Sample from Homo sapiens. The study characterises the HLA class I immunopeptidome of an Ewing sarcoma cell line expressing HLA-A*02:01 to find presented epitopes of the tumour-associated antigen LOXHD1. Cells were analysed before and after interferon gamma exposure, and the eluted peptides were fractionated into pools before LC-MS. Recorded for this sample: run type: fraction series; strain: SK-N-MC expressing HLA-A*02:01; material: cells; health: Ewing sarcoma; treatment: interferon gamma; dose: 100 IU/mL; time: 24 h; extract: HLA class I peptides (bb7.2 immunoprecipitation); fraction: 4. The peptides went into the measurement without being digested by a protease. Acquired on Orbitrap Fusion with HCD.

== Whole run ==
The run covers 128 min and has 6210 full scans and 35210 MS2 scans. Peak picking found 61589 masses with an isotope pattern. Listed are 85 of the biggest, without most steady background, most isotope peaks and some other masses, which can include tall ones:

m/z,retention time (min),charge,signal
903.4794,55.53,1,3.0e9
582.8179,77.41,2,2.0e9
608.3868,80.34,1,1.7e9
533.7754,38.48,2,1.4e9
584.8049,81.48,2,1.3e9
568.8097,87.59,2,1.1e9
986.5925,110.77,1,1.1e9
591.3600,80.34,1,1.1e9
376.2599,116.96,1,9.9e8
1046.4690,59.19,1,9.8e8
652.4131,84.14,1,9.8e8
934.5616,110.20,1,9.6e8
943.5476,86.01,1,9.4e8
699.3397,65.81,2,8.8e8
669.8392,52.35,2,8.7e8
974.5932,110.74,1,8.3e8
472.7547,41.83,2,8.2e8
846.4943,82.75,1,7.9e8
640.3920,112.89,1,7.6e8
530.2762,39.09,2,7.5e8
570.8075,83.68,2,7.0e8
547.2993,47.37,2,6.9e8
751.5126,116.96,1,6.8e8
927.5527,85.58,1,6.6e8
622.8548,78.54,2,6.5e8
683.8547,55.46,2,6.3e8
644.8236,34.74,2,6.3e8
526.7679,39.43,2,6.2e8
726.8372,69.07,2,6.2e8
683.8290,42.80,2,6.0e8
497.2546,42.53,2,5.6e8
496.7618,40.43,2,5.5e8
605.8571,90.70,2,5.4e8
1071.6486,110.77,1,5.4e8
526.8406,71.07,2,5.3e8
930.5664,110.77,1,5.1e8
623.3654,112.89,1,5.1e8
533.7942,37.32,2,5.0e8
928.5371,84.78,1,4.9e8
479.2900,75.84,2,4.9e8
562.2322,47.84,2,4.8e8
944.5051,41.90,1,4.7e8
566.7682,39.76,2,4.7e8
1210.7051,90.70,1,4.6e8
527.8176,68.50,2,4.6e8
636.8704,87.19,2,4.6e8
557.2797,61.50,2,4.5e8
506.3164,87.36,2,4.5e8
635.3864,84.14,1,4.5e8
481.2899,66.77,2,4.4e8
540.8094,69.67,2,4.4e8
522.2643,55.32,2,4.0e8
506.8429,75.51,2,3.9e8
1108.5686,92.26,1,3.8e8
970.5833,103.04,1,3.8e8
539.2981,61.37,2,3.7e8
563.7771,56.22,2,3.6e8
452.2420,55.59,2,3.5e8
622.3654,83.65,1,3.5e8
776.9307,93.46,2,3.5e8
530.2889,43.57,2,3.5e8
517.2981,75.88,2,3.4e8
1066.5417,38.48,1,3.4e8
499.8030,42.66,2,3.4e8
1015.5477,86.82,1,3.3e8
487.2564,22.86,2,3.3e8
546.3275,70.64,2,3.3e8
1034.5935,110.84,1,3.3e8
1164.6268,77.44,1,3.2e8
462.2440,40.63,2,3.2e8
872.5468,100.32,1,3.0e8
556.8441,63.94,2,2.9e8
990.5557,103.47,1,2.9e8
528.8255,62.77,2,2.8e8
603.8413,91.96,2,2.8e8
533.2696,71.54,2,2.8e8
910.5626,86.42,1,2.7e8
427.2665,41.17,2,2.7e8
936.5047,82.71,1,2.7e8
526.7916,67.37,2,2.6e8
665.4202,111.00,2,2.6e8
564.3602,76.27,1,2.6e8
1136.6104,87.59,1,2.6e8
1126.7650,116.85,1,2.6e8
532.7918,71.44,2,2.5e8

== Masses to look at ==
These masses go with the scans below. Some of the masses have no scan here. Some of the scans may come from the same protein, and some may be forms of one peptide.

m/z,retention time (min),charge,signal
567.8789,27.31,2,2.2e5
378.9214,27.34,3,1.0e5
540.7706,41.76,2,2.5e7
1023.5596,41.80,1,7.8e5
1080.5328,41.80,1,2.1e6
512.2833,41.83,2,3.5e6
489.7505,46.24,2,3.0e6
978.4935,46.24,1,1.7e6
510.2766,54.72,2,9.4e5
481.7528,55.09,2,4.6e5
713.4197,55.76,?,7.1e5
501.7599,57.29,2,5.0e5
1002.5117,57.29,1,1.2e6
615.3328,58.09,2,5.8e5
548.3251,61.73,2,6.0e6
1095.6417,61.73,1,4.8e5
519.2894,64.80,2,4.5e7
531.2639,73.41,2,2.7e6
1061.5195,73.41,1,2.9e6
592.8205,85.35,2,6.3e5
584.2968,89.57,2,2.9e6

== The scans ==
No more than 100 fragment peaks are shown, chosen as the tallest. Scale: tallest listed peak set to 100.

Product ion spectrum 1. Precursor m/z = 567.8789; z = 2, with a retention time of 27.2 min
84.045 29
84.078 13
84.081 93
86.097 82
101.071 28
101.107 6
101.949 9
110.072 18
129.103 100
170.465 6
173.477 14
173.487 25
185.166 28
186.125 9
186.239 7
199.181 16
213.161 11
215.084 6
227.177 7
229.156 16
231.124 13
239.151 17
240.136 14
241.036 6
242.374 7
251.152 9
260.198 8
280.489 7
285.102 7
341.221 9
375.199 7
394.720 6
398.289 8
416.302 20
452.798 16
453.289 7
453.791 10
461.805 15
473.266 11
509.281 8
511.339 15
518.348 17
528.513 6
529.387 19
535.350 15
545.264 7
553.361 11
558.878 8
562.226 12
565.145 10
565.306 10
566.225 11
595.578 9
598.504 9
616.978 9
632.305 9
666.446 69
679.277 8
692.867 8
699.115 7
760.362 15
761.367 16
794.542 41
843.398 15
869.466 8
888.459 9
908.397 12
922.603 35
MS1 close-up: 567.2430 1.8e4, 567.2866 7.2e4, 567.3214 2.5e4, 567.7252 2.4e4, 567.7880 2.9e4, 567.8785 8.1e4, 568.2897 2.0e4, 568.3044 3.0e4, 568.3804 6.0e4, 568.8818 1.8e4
First choice: VLQKHLRKL
Assignment confidence: confident, 99%
Lower-ranked matches: none
Source protein: Cytoplasmic dynein 1 heavy chain 1 (DYNC1H1, Q14204)
Annotation:
- 84.08: immonium K-17
- 86.10: immonium L/I
- 666.45: y5
- 794.54: y6
- 922.60: y7
- 84.05: immonium Q-17
- 185.17: a2
- 101.07: immonium Q
- 416.30: y3
- 529.39: y4
- 110.07: immonium H
- 518.35: y8(2+)
- 535.35: int. KHLR
- 461.81: y7(2+)
- 213.16: b2
- 341.22: b3
- 558.88: parent-18(2+)
- 260.20: y2
- 398.29: y3-18
- 453.29: y7-17(2+)
- 101.11: immonium K

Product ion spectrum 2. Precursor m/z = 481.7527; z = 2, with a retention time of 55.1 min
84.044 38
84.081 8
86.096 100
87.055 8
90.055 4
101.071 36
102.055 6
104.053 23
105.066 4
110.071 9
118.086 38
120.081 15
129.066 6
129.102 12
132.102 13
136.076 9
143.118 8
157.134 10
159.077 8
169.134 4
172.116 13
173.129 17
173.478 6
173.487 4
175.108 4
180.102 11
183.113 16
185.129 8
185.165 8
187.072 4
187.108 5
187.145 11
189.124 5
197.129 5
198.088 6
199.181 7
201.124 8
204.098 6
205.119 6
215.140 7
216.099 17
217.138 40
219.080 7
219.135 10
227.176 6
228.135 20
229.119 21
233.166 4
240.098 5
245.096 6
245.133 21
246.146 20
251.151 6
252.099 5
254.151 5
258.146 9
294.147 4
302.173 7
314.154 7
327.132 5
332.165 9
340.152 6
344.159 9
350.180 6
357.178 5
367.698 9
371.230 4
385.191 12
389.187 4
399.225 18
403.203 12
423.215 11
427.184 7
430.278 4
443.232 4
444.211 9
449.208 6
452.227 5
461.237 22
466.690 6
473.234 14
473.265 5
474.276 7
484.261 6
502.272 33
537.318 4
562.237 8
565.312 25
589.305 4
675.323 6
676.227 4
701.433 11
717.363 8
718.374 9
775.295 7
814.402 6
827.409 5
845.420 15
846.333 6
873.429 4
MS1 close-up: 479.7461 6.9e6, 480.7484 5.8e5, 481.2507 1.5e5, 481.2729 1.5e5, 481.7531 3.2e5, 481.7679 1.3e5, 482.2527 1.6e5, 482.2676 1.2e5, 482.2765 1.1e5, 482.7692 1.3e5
First choice: MLSAVSQQV
Assignment confidence: confident, 99%
Lower-ranked matches: none
Source protein: Cytoplasmic dynein 1 heavy chain 1 (DYNC1H1, Q14204)
Annotation:
- 86.10: immonium L/I
- 217.14: a2
- 118.09: y1
- 84.04: immonium Q-17
- 101.07: immonium Q
- 502.27: b5
- 104.05: immonium M
- 461.24: y4
- 229.12: y2-17
- 245.13: b2
- 246.15: y2
- 228.14: y2-18
- 216.10: int. SQ
- 173.13: int. LS-28
- 183.11: int. LS-18
- 845.42: b8
- 403.20: b4
- 385.19: b4-18
- 344.16: int. SQQ
- 718.37: y7
- 444.21: y4-17
- 258.15: int. SAV
- 332.17: b3
- 201.12: int. LS
- 717.36: b7
- 159.08: int. SA
- 474.28: a5
- 314.15: b3-18
- 484.26: b5-18
- 198.09: int. SQ-18
- 187.11: int. VS
- 357.18: y3-17
- 827.41: b8-18
- 589.31: b6
- 371.23: int. LSAV

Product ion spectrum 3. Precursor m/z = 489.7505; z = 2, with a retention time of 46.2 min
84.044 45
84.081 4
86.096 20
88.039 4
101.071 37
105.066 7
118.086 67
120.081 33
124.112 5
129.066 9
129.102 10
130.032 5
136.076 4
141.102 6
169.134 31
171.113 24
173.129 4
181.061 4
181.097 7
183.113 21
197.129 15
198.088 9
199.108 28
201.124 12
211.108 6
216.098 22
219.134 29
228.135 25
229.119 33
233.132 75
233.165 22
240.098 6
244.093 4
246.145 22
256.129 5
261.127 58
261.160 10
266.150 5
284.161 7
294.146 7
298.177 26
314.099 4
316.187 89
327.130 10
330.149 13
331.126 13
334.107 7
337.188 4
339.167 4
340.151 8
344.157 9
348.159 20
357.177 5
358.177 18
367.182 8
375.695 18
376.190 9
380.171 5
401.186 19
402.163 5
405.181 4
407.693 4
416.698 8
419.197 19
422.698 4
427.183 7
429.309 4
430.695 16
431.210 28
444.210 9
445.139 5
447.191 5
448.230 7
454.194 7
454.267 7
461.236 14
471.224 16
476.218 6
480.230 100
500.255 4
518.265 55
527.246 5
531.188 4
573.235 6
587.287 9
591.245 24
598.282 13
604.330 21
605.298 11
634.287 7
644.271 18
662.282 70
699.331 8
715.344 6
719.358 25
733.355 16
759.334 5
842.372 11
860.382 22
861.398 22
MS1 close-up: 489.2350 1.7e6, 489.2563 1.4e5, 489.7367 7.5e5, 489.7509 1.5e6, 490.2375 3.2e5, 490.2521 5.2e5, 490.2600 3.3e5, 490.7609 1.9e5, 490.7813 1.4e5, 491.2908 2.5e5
Compared with scan 2, this peptide measures about 16.00 Da heavier. Recurring here: scan 2's y1, y2 and y4. Shifted by that mass: scan 2's b2 to 261.13, b3 to 348.16, b4 to 419.20, b5 to 518.27, b6 to 605.30.
First choice: M(ox)LSAVSQQV
Assignment confidence: confident, 99%
Lower-ranked matches: none
Source protein: Cytoplasmic dynein 1 heavy chain 1 (DYNC1H1, Q14204)
Annotation:
- 233.13: a2
- 118.09: y1
- 261.13: b2
- 518.27: b5
- 84.04: immonium Q-17
- 101.07: immonium Q
- 229.12: y2-17
- 228.14: y2-18
- 246.15: y2
- 86.10: immonium L/I
- 348.16: b3
- 419.20: b4
- 401.19: b4-18
- 733.36: b7
- 197.13: b2-64
- 461.24: y4
- 330.15: b3-18
- 605.30: b6
- 444.21: y4-17
- 344.16: int. SQQ
- 587.29: b6-18
- 454.27: b5-64
- 284.16: b3-64
- 715.34: b7-18
- 357.18: y3-17
- 500.26: b5-18
Probable second peptide in the scan: M(ox)LSQDAPTV (2+, m/z 489.23): y2 219.13, y3 316.19, b4 476.22, b5 591.25, b6 662.28, b7 759.33, b8 860.38

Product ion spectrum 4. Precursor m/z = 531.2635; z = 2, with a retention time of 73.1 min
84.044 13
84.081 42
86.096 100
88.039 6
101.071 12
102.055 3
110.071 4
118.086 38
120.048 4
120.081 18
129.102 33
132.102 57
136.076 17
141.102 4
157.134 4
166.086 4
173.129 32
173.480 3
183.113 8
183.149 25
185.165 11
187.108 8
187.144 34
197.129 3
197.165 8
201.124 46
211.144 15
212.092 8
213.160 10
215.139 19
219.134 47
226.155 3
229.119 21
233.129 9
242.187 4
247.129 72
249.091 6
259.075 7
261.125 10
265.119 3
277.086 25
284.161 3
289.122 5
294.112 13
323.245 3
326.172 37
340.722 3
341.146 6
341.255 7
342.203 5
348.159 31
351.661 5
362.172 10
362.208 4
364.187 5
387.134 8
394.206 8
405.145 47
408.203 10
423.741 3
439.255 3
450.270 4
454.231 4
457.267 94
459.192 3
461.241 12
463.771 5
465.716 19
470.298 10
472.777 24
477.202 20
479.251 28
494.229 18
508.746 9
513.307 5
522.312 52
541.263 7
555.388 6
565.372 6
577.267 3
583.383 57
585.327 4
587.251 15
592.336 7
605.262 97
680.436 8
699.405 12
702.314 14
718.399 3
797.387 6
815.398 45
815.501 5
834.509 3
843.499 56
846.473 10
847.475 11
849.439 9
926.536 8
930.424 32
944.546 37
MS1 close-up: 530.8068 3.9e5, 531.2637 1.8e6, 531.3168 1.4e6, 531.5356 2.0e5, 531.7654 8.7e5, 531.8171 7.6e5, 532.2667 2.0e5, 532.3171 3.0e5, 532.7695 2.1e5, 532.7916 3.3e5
First choice: SIM(ox)EQPLDL
Assignment confidence: confident, 99%
Lower-ranked matches: none
Source protein: Cytoplasmic dynein 1 heavy chain 1 (DYNC1H1, Q14204)
Annotation:
- 86.10: immonium L/I
- 605.26: b5
- 457.27: y4
- 247.13: y2
- 132.10: y1
- 405.15: int. M(ox)EQ
- 201.12: b2
- 815.40: b7
- 326.17: int. PLD
- 173.13: a2
- 930.42: b8
- 348.16: b3
- 229.12: y2-18
- 477.20: b4
- 587.25: b5-18
- 702.31: b6
- 84.04: immonium E-18
- 101.07: immonium Q
- 387.13: int. M(ox)EQ-18
- 183.11: b2-18
- 541.26: b5-64
- 797.39: b7-18
- 88.04: immonium D
- 342.20: y3-18
- 585.33: y5
- 454.23: int. QPLD
- 459.19: b4-18
- 439.26: y4-18
- 102.06: immonium E
- 577.27: a5
- 284.16: b3-64
Probable second peptide in the scan: KLVELPYTV (2+, m/z 531.32): y1 118.09, y2 219.13, b2 242.19, b3 341.26, b4 470.30, y4 479.25, b5 583.38, y5 592.34, b6 680.44, b7 843.50, b8 944.55

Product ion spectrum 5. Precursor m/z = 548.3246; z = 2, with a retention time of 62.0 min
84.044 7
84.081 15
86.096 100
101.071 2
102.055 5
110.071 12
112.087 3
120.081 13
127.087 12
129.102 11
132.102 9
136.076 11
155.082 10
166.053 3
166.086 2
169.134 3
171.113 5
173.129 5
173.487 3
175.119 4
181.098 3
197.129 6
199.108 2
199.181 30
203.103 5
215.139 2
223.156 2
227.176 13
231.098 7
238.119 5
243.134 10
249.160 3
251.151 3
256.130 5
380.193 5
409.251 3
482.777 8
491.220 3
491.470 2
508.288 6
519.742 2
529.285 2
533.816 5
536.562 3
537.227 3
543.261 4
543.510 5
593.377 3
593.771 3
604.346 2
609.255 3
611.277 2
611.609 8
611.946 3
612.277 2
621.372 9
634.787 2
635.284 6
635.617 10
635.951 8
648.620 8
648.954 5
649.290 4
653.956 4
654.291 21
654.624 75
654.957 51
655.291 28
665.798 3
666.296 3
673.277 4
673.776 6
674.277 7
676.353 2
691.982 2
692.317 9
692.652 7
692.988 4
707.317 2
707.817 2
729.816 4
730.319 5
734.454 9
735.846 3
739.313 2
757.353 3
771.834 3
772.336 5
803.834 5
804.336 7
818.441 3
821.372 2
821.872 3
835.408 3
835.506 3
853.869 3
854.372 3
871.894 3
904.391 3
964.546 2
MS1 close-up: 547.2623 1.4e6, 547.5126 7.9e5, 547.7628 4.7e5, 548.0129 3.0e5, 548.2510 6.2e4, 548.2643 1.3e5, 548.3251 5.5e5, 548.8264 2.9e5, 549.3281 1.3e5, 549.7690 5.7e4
First choice: KLEHLITEL
Assignment confidence: confident, 98%
Lower-ranked matches: none
Source protein: Cytoplasmic dynein 1 heavy chain 1 (DYNC1H1, Q14204)
Annotation:
- 86.10: immonium L/I
- 84.08: immonium K-17
- 110.07: immonium H
- 243.13: y2-18
- 132.10: y1
- 621.37: b5
- 734.45: b6
- 482.78: b8(2+)
- 84.04: immonium E-18
- 508.29: b4
- 380.19: int. LEH
- 102.06: immonium E
- 835.51: b7
- 593.38: a5
- 409.25: b7-18(2+)
- 964.55: b8
- 604.35: b5-17

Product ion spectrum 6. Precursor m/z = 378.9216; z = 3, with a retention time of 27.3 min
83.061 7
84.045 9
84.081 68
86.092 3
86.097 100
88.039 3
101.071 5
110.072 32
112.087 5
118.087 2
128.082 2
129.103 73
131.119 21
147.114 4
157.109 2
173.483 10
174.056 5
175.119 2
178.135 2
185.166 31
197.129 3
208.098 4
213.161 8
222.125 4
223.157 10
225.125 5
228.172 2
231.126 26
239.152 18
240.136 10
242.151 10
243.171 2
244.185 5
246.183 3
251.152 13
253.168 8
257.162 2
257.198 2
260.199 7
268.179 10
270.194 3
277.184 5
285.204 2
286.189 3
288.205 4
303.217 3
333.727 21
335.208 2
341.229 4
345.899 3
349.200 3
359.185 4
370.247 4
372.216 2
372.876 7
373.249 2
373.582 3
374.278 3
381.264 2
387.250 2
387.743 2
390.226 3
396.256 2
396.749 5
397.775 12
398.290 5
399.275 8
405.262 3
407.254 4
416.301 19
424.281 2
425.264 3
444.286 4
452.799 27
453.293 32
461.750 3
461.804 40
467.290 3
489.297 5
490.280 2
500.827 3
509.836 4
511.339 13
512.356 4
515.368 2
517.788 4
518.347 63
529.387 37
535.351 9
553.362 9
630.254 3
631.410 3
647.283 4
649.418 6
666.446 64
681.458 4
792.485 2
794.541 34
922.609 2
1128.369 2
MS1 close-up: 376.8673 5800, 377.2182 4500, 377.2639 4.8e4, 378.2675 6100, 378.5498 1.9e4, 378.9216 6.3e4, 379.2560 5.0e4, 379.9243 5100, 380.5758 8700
The same neutral mass as scan 1, at another charge and at about the same time. The peaks in common include scan 1's y2, y3, y4, y5, y6, y7, y7(2+) and y8(2+).
First choice: VLQKHLRKL
Assignment confidence: confident, 99%
Lower-ranked matches: none
Source protein: Cytoplasmic dynein 1 heavy chain 1 (DYNC1H1, Q14204)
Annotation:
- 86.10: immonium L/I
- 84.08: immonium K-17
- 666.45: y5
- 518.35: y8(2+)
- 461.80: y7(2+)
- 529.39: y4
- 794.54: y6
- 110.07: immonium H
- 453.29: y7-17(2+)
- 185.17: a2
- 333.73: y5(2+)
- 416.30: y3
- 251.15: int. HL
- 397.78: y6(2+)
- 223.16: int. HL-28
- 242.15: int. LQ
- 535.35: int. KHLR
- 84.05: immonium Q-17
- 213.16: b2
- 399.28: y3-17
- 260.20: y2
- 649.42: y5-17
- 398.29: y3-18
- 112.09: immonium R-17
- 101.07: immonium Q
- 509.84: y8-17(2+)
- 407.25: int. HLR
- 512.36: y4-17
- 370.25: int. LQK
- 345.90: y8(3+)
- 270.19: int. LR
- 373.58: parent-17(3+) M+1
- 257.16: int. QK
- 285.20: int. RK
- 243.17: y2-17
- 373.25: parent-17(3+)
- 922.61: y7

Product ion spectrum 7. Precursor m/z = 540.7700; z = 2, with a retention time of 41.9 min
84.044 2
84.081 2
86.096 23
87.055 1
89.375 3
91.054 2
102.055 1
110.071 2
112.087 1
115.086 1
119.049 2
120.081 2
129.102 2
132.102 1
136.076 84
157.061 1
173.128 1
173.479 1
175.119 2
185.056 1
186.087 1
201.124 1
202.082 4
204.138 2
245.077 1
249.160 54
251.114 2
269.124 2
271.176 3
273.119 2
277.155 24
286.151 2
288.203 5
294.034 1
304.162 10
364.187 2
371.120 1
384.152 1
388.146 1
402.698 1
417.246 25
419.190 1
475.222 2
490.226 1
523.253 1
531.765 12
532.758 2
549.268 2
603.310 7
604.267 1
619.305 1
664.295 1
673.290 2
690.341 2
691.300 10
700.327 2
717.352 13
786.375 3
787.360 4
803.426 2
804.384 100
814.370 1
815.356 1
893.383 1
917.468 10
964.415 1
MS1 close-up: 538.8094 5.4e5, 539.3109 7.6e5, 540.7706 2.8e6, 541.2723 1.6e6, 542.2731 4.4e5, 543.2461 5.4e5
First choice: YLSNADERL
Assignment confidence: confident, 99%
Lower-ranked matches: none
Source protein: Cytoplasmic dynein 1 heavy chain 1 (DYNC1H1, Q14204)
Annotation:
- 804.38: y7
- 136.08: immonium Y
- 249.16: a2
- 417.25: y3
- 277.16: b2
- 86.10: immonium L/I
- 717.35: y6
- 531.77: parent-18(2+)
- 917.47: y8
- 603.31: y5
- 288.20: y2
- 202.08: int. SN
- 787.36: y7-17
- 271.18: y2-17
- 786.38: y7-18
- 364.19: b3
- 700.33: y6-17
- 273.12: int. SNA
- 475.22: b8(2+)
- 549.27: b5
- 84.04: immonium E-18
- 286.15: int. ER
- 664.30: b6
- 102.06: immonium E
- 245.08: int. DE
- 173.13: int. LS-28
- 388.15: int. SNAD
- 112.09: immonium R-17
- 132.10: y1
- 201.12: int. LS
- 186.09: int. NA
- 87.06: immonium N
- 402.70: y7(2+)

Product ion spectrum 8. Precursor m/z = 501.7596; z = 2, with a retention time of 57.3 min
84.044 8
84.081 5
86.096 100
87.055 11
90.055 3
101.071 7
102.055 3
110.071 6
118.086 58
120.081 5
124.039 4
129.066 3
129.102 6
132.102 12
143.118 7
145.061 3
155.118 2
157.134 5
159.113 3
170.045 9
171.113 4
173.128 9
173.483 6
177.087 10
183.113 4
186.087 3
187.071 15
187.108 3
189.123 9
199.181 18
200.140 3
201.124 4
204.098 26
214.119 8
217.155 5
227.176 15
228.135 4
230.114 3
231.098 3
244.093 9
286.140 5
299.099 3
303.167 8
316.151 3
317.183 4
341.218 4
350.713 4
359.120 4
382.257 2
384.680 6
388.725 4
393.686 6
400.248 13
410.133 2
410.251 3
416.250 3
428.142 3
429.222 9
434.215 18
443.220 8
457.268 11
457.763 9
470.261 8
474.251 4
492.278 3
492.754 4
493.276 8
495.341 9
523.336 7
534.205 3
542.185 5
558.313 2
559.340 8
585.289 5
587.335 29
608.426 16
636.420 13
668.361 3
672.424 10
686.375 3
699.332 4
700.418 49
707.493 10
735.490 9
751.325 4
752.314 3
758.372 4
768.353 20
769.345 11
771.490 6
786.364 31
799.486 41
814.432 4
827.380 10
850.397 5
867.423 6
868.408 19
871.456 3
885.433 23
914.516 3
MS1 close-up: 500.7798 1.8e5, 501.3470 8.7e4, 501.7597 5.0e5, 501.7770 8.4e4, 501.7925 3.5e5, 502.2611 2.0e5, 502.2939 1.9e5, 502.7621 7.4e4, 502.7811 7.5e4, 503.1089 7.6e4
First choice: ILNEDNSVV
Assignment confidence: confident, 99%
Lower-ranked matches: none
Source protein: Cytoplasmic dynein 1 heavy chain 1 (DYNC1H1, Q14204)
Annotation:
- 86.10: immonium L/I
- 118.09: y1
- 786.36: b7
- 885.43: b8
- 768.35: b7-18
- 868.41: b8-17
- 199.18: a2
- 227.18: b2
- 87.06: immonium N
- 470.26: b4
- 84.04: immonium E-18
- 867.42: b8-18
- 217.16: y2
- 585.29: b5
- 699.33: b6
- 758.37: a7
- 492.75: parent-18(2+)
- 359.12: int. NED
- 341.22: b3
- 102.06: immonium E
Probable second peptide in the scan: RM(ox)GLIIVNA (2+, m/z 501.79): y1 90.06, y2 204.10, y3 303.17, y4 416.25, b4 474.25, b5 587.34, b6 700.42, b7 799.49

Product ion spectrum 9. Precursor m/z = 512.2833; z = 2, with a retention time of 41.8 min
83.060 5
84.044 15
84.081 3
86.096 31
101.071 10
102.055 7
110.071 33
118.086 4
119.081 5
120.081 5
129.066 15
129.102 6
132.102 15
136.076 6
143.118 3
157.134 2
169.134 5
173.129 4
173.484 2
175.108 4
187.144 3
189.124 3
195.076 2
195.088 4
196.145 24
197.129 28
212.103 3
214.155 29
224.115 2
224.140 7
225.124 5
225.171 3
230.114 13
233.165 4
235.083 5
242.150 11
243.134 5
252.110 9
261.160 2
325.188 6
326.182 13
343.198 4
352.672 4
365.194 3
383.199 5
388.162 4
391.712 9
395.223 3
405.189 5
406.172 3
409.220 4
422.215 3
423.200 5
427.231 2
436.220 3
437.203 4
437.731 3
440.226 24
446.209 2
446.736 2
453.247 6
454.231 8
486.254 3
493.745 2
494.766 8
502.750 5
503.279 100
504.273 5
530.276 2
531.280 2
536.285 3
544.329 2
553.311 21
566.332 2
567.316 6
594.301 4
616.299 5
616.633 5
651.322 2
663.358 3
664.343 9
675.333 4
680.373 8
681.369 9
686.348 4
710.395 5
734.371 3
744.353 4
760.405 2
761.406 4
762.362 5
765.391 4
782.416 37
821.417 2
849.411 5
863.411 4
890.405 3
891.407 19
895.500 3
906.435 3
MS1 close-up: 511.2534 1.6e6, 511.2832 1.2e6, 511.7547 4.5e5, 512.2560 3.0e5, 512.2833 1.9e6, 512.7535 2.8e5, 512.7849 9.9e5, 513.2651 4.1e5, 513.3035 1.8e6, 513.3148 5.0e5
First choice: QITQINHGL
Assignment confidence: confident, 99%
Lower-ranked matches: none
Source protein: Cytoplasmic dynein 1 heavy chain 1 (DYNC1H1, Q14204)
Annotation:
- 503.28: parent-18(2+)
- 782.42: y7
- 110.07: immonium H
- 86.10: immonium L/I
- 214.16: a2
- 440.23: y4
- 553.31: y5
- 84.04: immonium Q-17
- 132.10: y1
- 230.11: int. TQ
- 326.18: y3
- 242.15: b2
- 101.07: a1
- 391.71: y7(2+)
- 681.37: y6
- 664.34: y6-17
- 252.11: int. NH
- 680.37: b6-18
- 454.23: b4-17
- 224.14: b2-18
- 567.32: b5-17
- 325.19: b3-18
- 453.25: b4-18
- 423.20: y4-17
- 225.12: b2-17
- 383.20: y7-17(2+)
- 343.20: b3
- 765.39: y7-17
- 195.09: int. HG
- 409.22: b7-18(2+)
- 536.29: y5-17
- 365.19: int. INH
- 437.73: b8-18(2+)
- 189.12: y2
- 212.10: y4-17(2+)
- 422.22: y4-18
- 895.50: y8
- 224.12: int. NH-28
- 566.33: b5-18
- 446.74: b8(2+)

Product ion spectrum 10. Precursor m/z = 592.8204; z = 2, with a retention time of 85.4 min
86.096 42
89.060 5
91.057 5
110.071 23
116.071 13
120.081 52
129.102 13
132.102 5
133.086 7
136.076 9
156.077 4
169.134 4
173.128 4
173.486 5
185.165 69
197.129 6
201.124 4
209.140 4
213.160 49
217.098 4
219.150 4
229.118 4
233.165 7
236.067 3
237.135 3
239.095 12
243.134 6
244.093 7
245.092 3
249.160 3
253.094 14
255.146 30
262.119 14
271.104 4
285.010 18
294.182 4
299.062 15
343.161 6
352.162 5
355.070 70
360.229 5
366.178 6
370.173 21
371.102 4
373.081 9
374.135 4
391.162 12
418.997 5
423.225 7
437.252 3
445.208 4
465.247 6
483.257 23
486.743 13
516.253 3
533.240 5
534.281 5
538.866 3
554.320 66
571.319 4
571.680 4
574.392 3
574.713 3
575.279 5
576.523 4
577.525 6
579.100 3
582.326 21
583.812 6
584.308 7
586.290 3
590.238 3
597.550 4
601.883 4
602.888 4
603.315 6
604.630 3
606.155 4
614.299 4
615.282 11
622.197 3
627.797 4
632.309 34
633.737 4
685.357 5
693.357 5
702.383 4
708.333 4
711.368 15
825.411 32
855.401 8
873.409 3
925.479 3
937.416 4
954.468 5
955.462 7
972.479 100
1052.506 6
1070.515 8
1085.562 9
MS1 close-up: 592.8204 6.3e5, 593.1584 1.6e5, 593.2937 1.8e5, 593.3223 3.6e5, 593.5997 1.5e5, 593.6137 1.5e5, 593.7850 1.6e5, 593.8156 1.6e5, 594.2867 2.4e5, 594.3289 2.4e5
First choice: VLFNEVLDHV
Assignment confidence: confident, 99%
Lower-ranked matches: none
Source protein: Cytoplasmic dynein 1 heavy chain 1 (DYNC1H1, Q14204)
Annotation:
- 972.48: y8
- 185.17: a2
- 120.08: immonium F
- 213.16: b2
- 86.10: immonium L/I
- 825.41: y7
- 255.15: y2
- 483.26: y4
- 110.07: immonium H
- 370.17: y3
- 582.33: y5
- 711.37: y6
- 253.09: int. DH
- 262.12: int. FN
- 486.74: y8(2+)
- 391.16: int. FNE
- 1085.56: y9
- 584.31: parent-17(2+)
- 244.09: int. NE
- 955.46: y8-17
- 603.32: b5
- 465.25: y4-18
- 366.18: int. LDH
- 343.16: int. NEV
- 583.81: parent-18(2+)
- 534.28: b9(2+)
- 352.16: y3-18
- 693.36: y6-18
- 360.23: b3
- 954.47: y8-18
- 685.36: b6-17
- 702.38: b6
- 201.12: int. EV-28
- 229.12: int. EV
- 237.14: y2-18
- 586.29: b5-17

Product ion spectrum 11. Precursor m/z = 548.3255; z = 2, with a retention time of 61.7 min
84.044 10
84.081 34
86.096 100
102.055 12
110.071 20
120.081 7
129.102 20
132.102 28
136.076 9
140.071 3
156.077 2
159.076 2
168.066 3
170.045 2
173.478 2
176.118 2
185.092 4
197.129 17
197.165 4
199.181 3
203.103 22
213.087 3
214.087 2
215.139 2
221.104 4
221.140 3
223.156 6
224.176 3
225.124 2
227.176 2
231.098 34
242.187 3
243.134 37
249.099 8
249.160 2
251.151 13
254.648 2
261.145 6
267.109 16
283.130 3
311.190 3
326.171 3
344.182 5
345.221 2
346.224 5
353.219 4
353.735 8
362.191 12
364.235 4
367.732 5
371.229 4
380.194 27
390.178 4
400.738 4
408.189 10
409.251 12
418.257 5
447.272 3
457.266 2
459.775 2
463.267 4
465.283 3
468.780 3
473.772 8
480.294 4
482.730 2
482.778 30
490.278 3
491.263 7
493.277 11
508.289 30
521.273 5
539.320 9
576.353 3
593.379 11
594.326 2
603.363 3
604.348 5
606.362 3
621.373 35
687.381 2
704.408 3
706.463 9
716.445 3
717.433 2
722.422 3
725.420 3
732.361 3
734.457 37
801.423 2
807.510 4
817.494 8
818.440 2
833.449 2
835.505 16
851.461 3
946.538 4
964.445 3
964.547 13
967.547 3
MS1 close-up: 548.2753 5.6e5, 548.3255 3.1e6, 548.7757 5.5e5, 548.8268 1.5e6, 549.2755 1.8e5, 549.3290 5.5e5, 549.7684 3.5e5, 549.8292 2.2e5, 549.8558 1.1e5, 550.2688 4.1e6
The same precursor as scan 5 and at about the same time. The peaks in common include that scan's b4, b5, b6, b7, b8, b8(2+) and y1.
First choice: KLEHLITEL
Assignment confidence: confident, 99%
Lower-ranked matches: none
Source protein: Cytoplasmic dynein 1 heavy chain 1 (DYNC1H1, Q14204)
Annotation:
- 86.10: immonium L/I
- 734.46: b6
- 243.13: y2-18
- 621.37: b5
- 231.10: int. TE
- 84.08: immonium K-17
- 482.78: b8(2+)
- 508.29: b4
- 132.10: y1
- 380.19: int. LEH
- 203.10: int. TE-28
- 110.07: immonium H
- 197.13: int. IT-18
- 267.11: int. EH
- 835.51: b7
- 964.55: b8
- 251.15: int. HL
- 102.06: immonium E
- 362.19: y3
- 409.25: b7-18(2+)
- 593.38: a5
- 493.28: int. LEHL
- 84.04: immonium E-18
- 539.32: parent-18(2+)
- 706.46: a6
- 249.10: int. EH-18
- 473.77: b8-18(2+)
- 817.49: b7-18
- 491.26: b4-17
- 223.16: int. HL-28
- 261.15: y2
- 418.26: b7(2+)
- 344.18: y3-18
- 604.35: b5-17
- 367.73: b6(2+)
- 371.23: b3
- 353.22: b3-18
- 480.29: a4
- 946.54: b8-18
- 807.51: a7
- 364.24: int. HLI
- 465.28: int. HLIT
- 603.36: b5-18
- 213.09: int. TE-18
- 311.19: b5(2+)
- 199.18: int. LI-28
- 967.55: y8
- 725.42: y6
- 490.28: b4-18
- 716.45: b6-18
- 224.18: b2-18
- 242.19: b2
- 215.14: int. IT
- 717.43: b6-17
- 457.27: y4-18
- 254.65: b4(2+)
- 227.18: int. LI

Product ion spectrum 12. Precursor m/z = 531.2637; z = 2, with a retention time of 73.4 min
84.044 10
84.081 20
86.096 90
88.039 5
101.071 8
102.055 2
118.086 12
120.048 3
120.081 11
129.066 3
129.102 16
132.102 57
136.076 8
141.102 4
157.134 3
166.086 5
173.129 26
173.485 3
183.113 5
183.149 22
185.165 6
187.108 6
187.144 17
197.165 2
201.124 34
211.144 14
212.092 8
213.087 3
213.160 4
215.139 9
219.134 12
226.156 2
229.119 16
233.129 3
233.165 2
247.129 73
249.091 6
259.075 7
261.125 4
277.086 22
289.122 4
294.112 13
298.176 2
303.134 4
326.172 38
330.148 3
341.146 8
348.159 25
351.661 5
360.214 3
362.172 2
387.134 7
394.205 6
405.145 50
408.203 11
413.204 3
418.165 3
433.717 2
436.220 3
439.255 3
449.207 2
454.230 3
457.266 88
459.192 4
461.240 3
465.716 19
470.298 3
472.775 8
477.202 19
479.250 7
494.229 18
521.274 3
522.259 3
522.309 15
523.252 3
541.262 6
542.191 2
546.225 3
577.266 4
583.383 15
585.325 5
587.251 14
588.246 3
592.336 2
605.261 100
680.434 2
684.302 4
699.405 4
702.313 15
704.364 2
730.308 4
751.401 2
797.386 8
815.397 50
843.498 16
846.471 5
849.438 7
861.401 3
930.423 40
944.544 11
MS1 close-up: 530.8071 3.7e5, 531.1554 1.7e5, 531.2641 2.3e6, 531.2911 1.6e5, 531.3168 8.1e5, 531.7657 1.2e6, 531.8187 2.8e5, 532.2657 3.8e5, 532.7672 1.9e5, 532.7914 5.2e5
Same precursor as scan 4 and at about the same time. The peaks in common include that scan's b5, b6, b7, b8, y1, y2, y4 and y5.
First choice: SIM(ox)EQPLDL
Assignment confidence: confident, 99%
Lower-ranked matches: none
Source protein: Cytoplasmic dynein 1 heavy chain 1 (DYNC1H1, Q14204)
Annotation:
- 605.26: b5
- 86.10: immonium L/I
- 457.27: y4
- 247.13: y2
- 132.10: y1
- 815.40: b7
- 405.15: int. M(ox)EQ
- 930.42: b8
- 326.17: int. PLD
- 201.12: b2
- 173.13: a2
- 348.16: b3
- 183.15: int. PL-28
- 277.09: int. M(ox)E
- 477.20: b4
- 229.12: y2-18
- 702.31: b6
- 587.25: b5-18
- 211.14: int. PL
- 84.04: immonium E-18
- 101.07: immonium Q
- 797.39: b7-18
- 259.08: int. M(ox)E-18
- 387.13: int. M(ox)EQ-18
- 541.26: b5-64
- 249.09: int. M(ox)E-28
- 88.04: immonium D
- 183.11: b2-18
- 585.33: y5
- 261.13: int. IM(ox)
- 459.19: b4-18
- 577.27: a5
- 684.30: b6-18
- 454.23: int. QPLD
- 439.26: y4-18
- 413.20: b4-64
- 522.26: parent-18(2+)
- 861.40: y7
- 330.15: b3-18
- 360.21: y3
- 449.21: a4
- 102.06: immonium E
- 751.40: b7-64
Probable second peptide in the scan: KLVELPYTV (2+, m/z 531.32): y1 118.09, y2 219.13, b4 470.30, y4 479.25, b5 583.38, y5 592.34, b6 680.43, b7 843.50, b8 944.54

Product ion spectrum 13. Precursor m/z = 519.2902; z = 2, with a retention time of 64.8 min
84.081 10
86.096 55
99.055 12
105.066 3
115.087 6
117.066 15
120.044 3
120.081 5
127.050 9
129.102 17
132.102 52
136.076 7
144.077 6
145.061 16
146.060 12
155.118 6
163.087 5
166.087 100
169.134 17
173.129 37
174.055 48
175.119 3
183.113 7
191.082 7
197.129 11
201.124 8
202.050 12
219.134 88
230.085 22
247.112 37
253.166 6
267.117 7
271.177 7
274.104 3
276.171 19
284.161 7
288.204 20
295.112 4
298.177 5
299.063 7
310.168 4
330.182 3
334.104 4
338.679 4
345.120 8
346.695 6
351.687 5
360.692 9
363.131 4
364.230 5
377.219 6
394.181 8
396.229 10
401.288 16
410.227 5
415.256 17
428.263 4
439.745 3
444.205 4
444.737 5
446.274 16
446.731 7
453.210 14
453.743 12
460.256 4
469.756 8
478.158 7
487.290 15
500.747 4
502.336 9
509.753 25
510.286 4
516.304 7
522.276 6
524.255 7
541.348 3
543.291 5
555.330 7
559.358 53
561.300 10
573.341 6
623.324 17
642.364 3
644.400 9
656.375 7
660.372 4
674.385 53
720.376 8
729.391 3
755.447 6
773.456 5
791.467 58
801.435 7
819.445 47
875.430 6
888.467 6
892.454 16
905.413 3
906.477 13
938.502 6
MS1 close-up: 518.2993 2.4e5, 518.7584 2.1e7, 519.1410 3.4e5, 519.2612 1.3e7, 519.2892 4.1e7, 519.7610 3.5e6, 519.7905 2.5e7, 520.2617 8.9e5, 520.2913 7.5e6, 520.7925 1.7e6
First choice: VM(ox)FKTPVSI
Assignment confidence: confident, 99%
Lower-ranked matches: none
Source protein: Cytoplasmic dynein 1 heavy chain 1 (DYNC1H1, Q14204)
Annotation:
- 219.13: y2
- 791.47: y7
- 86.10: immonium L/I
- 132.10: y1
- 819.45: b7
- 247.11: b2
- 415.26: y4
- 623.32: b5
- 487.29: parent-64(2+)
- 906.48: b8
- 453.74: b8(2+)
- 84.08: immonium K-17
- 360.69: b6(2+)
- 644.40: y6
- 201.12: y2-18
- 394.18: b3
- 720.38: b6
- 469.76: y8(2+)
- 516.30: y5
- 656.38: b6-64
- 801.44: b7-18
- 284.16: int. PVS
- 524.26: int. M(ox)FKT
- 183.11: b2-64
- 377.22: int. FKT
- 888.47: b8-18
- 938.50: y8
- 755.45: b7-64
- 522.28: b4
- 120.08: immonium F
- 410.23: b7(2+)
- 444.74: b8-18(2+)
- 773.46: y7-18
- 298.18: int. TPV
- 351.69: b6-18(2+)
- 510.29: parent-18(2+)
- 330.18: b3-64

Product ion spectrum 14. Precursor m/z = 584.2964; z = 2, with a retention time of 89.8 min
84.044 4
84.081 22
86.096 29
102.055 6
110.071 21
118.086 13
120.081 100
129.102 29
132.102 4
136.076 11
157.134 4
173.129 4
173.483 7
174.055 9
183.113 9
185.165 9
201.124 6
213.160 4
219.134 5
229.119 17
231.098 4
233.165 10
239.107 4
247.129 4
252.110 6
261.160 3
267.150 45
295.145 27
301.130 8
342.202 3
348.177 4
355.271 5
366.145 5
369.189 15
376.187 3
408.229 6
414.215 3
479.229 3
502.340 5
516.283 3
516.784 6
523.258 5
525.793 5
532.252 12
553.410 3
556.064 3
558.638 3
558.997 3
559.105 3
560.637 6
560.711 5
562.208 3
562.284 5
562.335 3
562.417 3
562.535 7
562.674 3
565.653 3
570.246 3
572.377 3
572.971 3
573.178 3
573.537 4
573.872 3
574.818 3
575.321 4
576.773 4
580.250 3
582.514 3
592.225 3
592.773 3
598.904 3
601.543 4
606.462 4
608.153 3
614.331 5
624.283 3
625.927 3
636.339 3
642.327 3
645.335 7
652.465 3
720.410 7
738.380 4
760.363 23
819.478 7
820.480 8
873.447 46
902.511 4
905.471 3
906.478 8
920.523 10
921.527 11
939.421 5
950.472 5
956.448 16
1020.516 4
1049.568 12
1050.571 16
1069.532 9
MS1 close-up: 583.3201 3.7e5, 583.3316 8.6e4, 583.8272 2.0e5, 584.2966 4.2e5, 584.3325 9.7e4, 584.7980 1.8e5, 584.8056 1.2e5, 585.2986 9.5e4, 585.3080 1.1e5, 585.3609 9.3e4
First choice: FFLDIYHNV
Assignment confidence: confident, 99%
Lower-ranked matches: none
Source protein: Cytoplasmic dynein 1 heavy chain 1 (DYNC1H1, Q14204)
Annotation:
- 120.08: immonium F
- 873.45: y7
- 267.15: a2
- 86.10: immonium L/I
- 295.15: b2
- 760.36: y6
- 110.07: immonium H
- 229.12: int. LD
- 369.19: y3
- 118.09: y1
- 532.25: y4
- 136.08: immonium Y
- 233.17: int. FL-28
- 301.13: int. YH
- 645.34: y5
- 252.11: int. HN
- 408.23: b3
- 201.12: int. LD-28
- 523.26: b4
- 1020.52: y8
- 414.22: int. IYH
- 261.16: int. FL
- 376.19: int. FLD
- 636.34: b5
- 342.20: int. LDI

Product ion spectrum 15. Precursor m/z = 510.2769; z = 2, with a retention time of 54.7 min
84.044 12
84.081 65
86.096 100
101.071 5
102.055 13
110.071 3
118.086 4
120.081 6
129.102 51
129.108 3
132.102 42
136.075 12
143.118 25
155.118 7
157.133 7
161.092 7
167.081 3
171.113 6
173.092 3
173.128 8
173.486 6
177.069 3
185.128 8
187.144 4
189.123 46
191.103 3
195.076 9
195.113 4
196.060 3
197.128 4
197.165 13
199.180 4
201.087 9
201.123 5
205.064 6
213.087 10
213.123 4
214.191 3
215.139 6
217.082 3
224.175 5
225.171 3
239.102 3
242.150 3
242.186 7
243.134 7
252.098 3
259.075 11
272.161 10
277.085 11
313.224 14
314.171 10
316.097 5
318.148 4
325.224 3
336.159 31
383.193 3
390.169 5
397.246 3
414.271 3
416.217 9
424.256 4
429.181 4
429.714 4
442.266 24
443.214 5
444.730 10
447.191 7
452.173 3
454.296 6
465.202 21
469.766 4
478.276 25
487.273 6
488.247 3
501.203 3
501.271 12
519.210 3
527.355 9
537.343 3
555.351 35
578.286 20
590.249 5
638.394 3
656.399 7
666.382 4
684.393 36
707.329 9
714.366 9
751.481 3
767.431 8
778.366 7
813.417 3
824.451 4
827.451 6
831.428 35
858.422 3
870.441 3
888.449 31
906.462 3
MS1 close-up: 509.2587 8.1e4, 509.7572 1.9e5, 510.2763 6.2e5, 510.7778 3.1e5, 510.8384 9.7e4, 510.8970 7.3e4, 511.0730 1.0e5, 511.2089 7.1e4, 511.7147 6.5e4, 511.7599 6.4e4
First choice: KIAELEM(ox)GL
Assignment confidence: confident, 99%
Lower-ranked matches: none
Source protein: Cytoplasmic dynein 1 heavy chain 1 (DYNC1H1, Q14204)
Annotation:
- 86.10: immonium L/I
- 84.08: immonium K-17
- 189.12: y2
- 132.10: y1
- 684.39: b6
- 831.43: b7
- 555.35: b5
- 888.45: b8
- 336.16: y3
- 478.28: parent-64(2+)
- 442.27: b4
- 465.20: y4
- 578.29: y5
- 313.22: b3
- 102.06: immonium E
- 84.04: immonium E-18
- 501.27: parent-18(2+)
- 259.08: int. EM(ox)-18
- 277.09: int. EM(ox)
- 272.16: y3-64
- 444.73: b8(2+)
- 314.17: int. IAE
- 714.37: y7-64
- 416.22: b7(2+)
- 201.09: int. AE
- 707.33: y6
- 527.36: a5
- 185.13: int. IA
- 767.43: b7-64
- 157.13: int. IA-28
- 447.19: y4-18
- 656.40: a6
- 242.19: b2
- 243.13: int. EL
- 778.37: y7
- 205.06: int. M(ox)G
- 215.14: int. EL-28
- 171.11: y2-18
- 827.45: y8-64
- 390.17: int. LEM(ox)
- 443.21: int. AELE
- 224.18: b2-18
- 824.45: b8-64
- 213.12: b4-17(2+)
- 424.26: b4-18
- 318.15: y3-18
- 666.38: b6-18
- 813.42: b7-18
- 414.27: a4
- 214.19: a2
- 173.09: int. AE-28
- 870.44: b8-18
- 519.21: int. ELEM(ox)
- 177.07: int. M(ox)G-28
- 537.34: b5-18

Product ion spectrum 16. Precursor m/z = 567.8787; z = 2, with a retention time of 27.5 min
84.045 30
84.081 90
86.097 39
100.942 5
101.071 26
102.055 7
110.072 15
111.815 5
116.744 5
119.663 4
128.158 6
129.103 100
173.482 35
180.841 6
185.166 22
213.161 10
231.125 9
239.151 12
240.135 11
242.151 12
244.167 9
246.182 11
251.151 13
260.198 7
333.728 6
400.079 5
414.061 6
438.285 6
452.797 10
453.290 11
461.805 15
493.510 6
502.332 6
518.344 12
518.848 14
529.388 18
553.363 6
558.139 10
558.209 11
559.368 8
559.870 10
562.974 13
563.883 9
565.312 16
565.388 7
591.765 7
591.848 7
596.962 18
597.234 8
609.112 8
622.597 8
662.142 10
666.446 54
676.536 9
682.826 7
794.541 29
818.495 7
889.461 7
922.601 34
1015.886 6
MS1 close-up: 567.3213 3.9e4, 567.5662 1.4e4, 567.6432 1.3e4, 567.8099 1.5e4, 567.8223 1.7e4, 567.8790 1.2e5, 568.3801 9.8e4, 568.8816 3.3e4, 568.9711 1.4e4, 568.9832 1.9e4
The same neutral mass as scan 6, at another charge and at about the same time. The peaks in common include scan 6's y2, y4, y5, y5(2+), y6, y7, y7(2+) and y8(2+).
First choice: VLQKHLRKL
Assignment confidence: confident, 99%
Lower-ranked matches: none
Source protein: Cytoplasmic dynein 1 heavy chain 1 (DYNC1H1, Q14204)
Annotation:
- 84.08: immonium K-17
- 666.45: y5
- 86.10: immonium L/I
- 922.60: y7
- 84.05: immonium Q-17
- 794.54: y6
- 101.07: immonium Q
- 185.17: a2
- 529.39: y4
- 110.07: immonium H
- 461.81: y7(2+)
- 518.85: y8(2+) M+1
- 518.34: y8(2+)
- 453.29: y7-17(2+)
- 559.87: parent-17(2+) M+1
- 213.16: b2
- 559.37: parent-17(2+)
- 260.20: y2
- 438.29: b7(2+)
- 502.33: b8(2+)
- 333.73: y5(2+)

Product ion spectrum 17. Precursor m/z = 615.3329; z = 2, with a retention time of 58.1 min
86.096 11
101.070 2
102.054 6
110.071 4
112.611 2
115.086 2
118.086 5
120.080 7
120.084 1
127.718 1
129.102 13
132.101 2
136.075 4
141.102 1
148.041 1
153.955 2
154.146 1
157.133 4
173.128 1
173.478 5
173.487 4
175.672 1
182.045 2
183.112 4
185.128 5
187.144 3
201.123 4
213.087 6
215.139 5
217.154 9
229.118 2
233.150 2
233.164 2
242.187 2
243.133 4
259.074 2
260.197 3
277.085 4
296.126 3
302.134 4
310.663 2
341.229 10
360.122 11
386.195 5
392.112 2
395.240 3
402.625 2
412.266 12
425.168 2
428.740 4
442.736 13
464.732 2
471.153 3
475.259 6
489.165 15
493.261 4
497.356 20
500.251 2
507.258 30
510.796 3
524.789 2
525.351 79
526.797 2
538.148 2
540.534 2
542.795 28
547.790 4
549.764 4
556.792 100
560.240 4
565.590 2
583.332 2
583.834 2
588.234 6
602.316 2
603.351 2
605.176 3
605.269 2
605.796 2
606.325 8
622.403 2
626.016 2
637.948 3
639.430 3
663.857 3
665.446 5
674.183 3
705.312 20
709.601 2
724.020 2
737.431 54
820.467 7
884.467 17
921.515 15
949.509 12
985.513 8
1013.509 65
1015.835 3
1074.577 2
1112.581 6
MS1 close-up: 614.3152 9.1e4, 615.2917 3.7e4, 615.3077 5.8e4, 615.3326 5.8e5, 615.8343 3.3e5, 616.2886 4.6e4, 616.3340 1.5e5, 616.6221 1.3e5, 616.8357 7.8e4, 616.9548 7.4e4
First choice: ALRALPDM(ox)EVV
Assignment confidence: confident, 99%
Lower-ranked matches: none
Source protein: Cytoplasmic dynein 1 heavy chain 1 (DYNC1H1, Q14204)
Annotation:
- 556.79: b10(2+)
- 525.35: b5
- 1013.51: b9
- 737.43: b7
- 507.26: b9(2+)
- 705.31: y6
- 497.36: a5
- 884.47: b8
- 489.17: int. PDM(ox)E
- 442.74: b8(2+)
- 412.27: b4
- 949.51: b9-64
- 86.10: immonium L/I
- 360.12: int. PDM(ox)
- 341.23: b3
- 217.15: y2
- 985.51: a9
- 606.33: parent-18(2+)
- 820.47: b8-64
- 588.23: int. PDM(ox)EV
- 1112.58: b10
- 102.05: immonium E
- 213.09: int. PD
- 118.09: y1
- 185.13: b2
- 157.13: a2
- 201.12: int. EV-28
- 277.09: int. M(ox)E
- 547.79: b10-18(2+)
- 395.24: b4-17
- 583.83: parent-64(2+) M+1
- 392.11: int. DM(ox)E
- 622.40: b6
- 583.33: parent-64(2+)
- 229.12: int. EV
- 259.07: int. M(ox)E-18

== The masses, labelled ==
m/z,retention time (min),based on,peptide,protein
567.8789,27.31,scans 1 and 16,VLQKHLRKL,DYNC1H1
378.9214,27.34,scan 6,VLQKHLRKL,DYNC1H1
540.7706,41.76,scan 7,YLSNADERL,DYNC1H1
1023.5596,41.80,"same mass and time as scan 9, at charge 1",QITQINHGL,DYNC1H1
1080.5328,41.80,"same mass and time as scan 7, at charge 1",YLSNADERL,DYNC1H1
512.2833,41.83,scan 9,QITQINHGL,DYNC1H1
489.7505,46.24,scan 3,M(ox)LSAVSQQV,DYNC1H1
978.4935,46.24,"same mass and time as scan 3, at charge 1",M(ox)LSAVSQQV,DYNC1H1
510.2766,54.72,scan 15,KIAELEM(ox)GL,DYNC1H1
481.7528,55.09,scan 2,MLSAVSQQV,DYNC1H1
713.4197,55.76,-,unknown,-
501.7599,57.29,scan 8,ILNEDNSVV,DYNC1H1
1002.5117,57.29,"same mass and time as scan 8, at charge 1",ILNEDNSVV,DYNC1H1
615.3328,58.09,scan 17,ALRALPDM(ox)EVV,DYNC1H1
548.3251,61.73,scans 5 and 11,KLEHLITEL,DYNC1H1
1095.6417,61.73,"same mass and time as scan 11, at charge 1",KLEHLITEL,DYNC1H1
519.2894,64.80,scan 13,VM(ox)FKTPVSI,DYNC1H1
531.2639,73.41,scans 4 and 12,SIM(ox)EQPLDL,DYNC1H1
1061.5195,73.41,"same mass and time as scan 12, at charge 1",SIM(ox)EQPLDL,DYNC1H1
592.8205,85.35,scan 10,VLFNEVLDHV,DYNC1H1
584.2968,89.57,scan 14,FFLDIYHNV,DYNC1H1

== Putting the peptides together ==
- Scans 1, 2, 3, 4, 5, 6, 7, 8, 9, 10, 11, 12, 13, 14, 15, 16 and 17: 12 peptides of Cytoplasmic dynein 1 heavy chain 1 (DYNC1H1, Q14204). These scans cover residues 29-37, 185-193, 1665-1673, 1684-1692, 1807-1815, 1967-1975, 2212-2220, 2608-2618, 2910-2919, 3552-3560, 3831-3839 and 4019-4027 of its 4646 residues.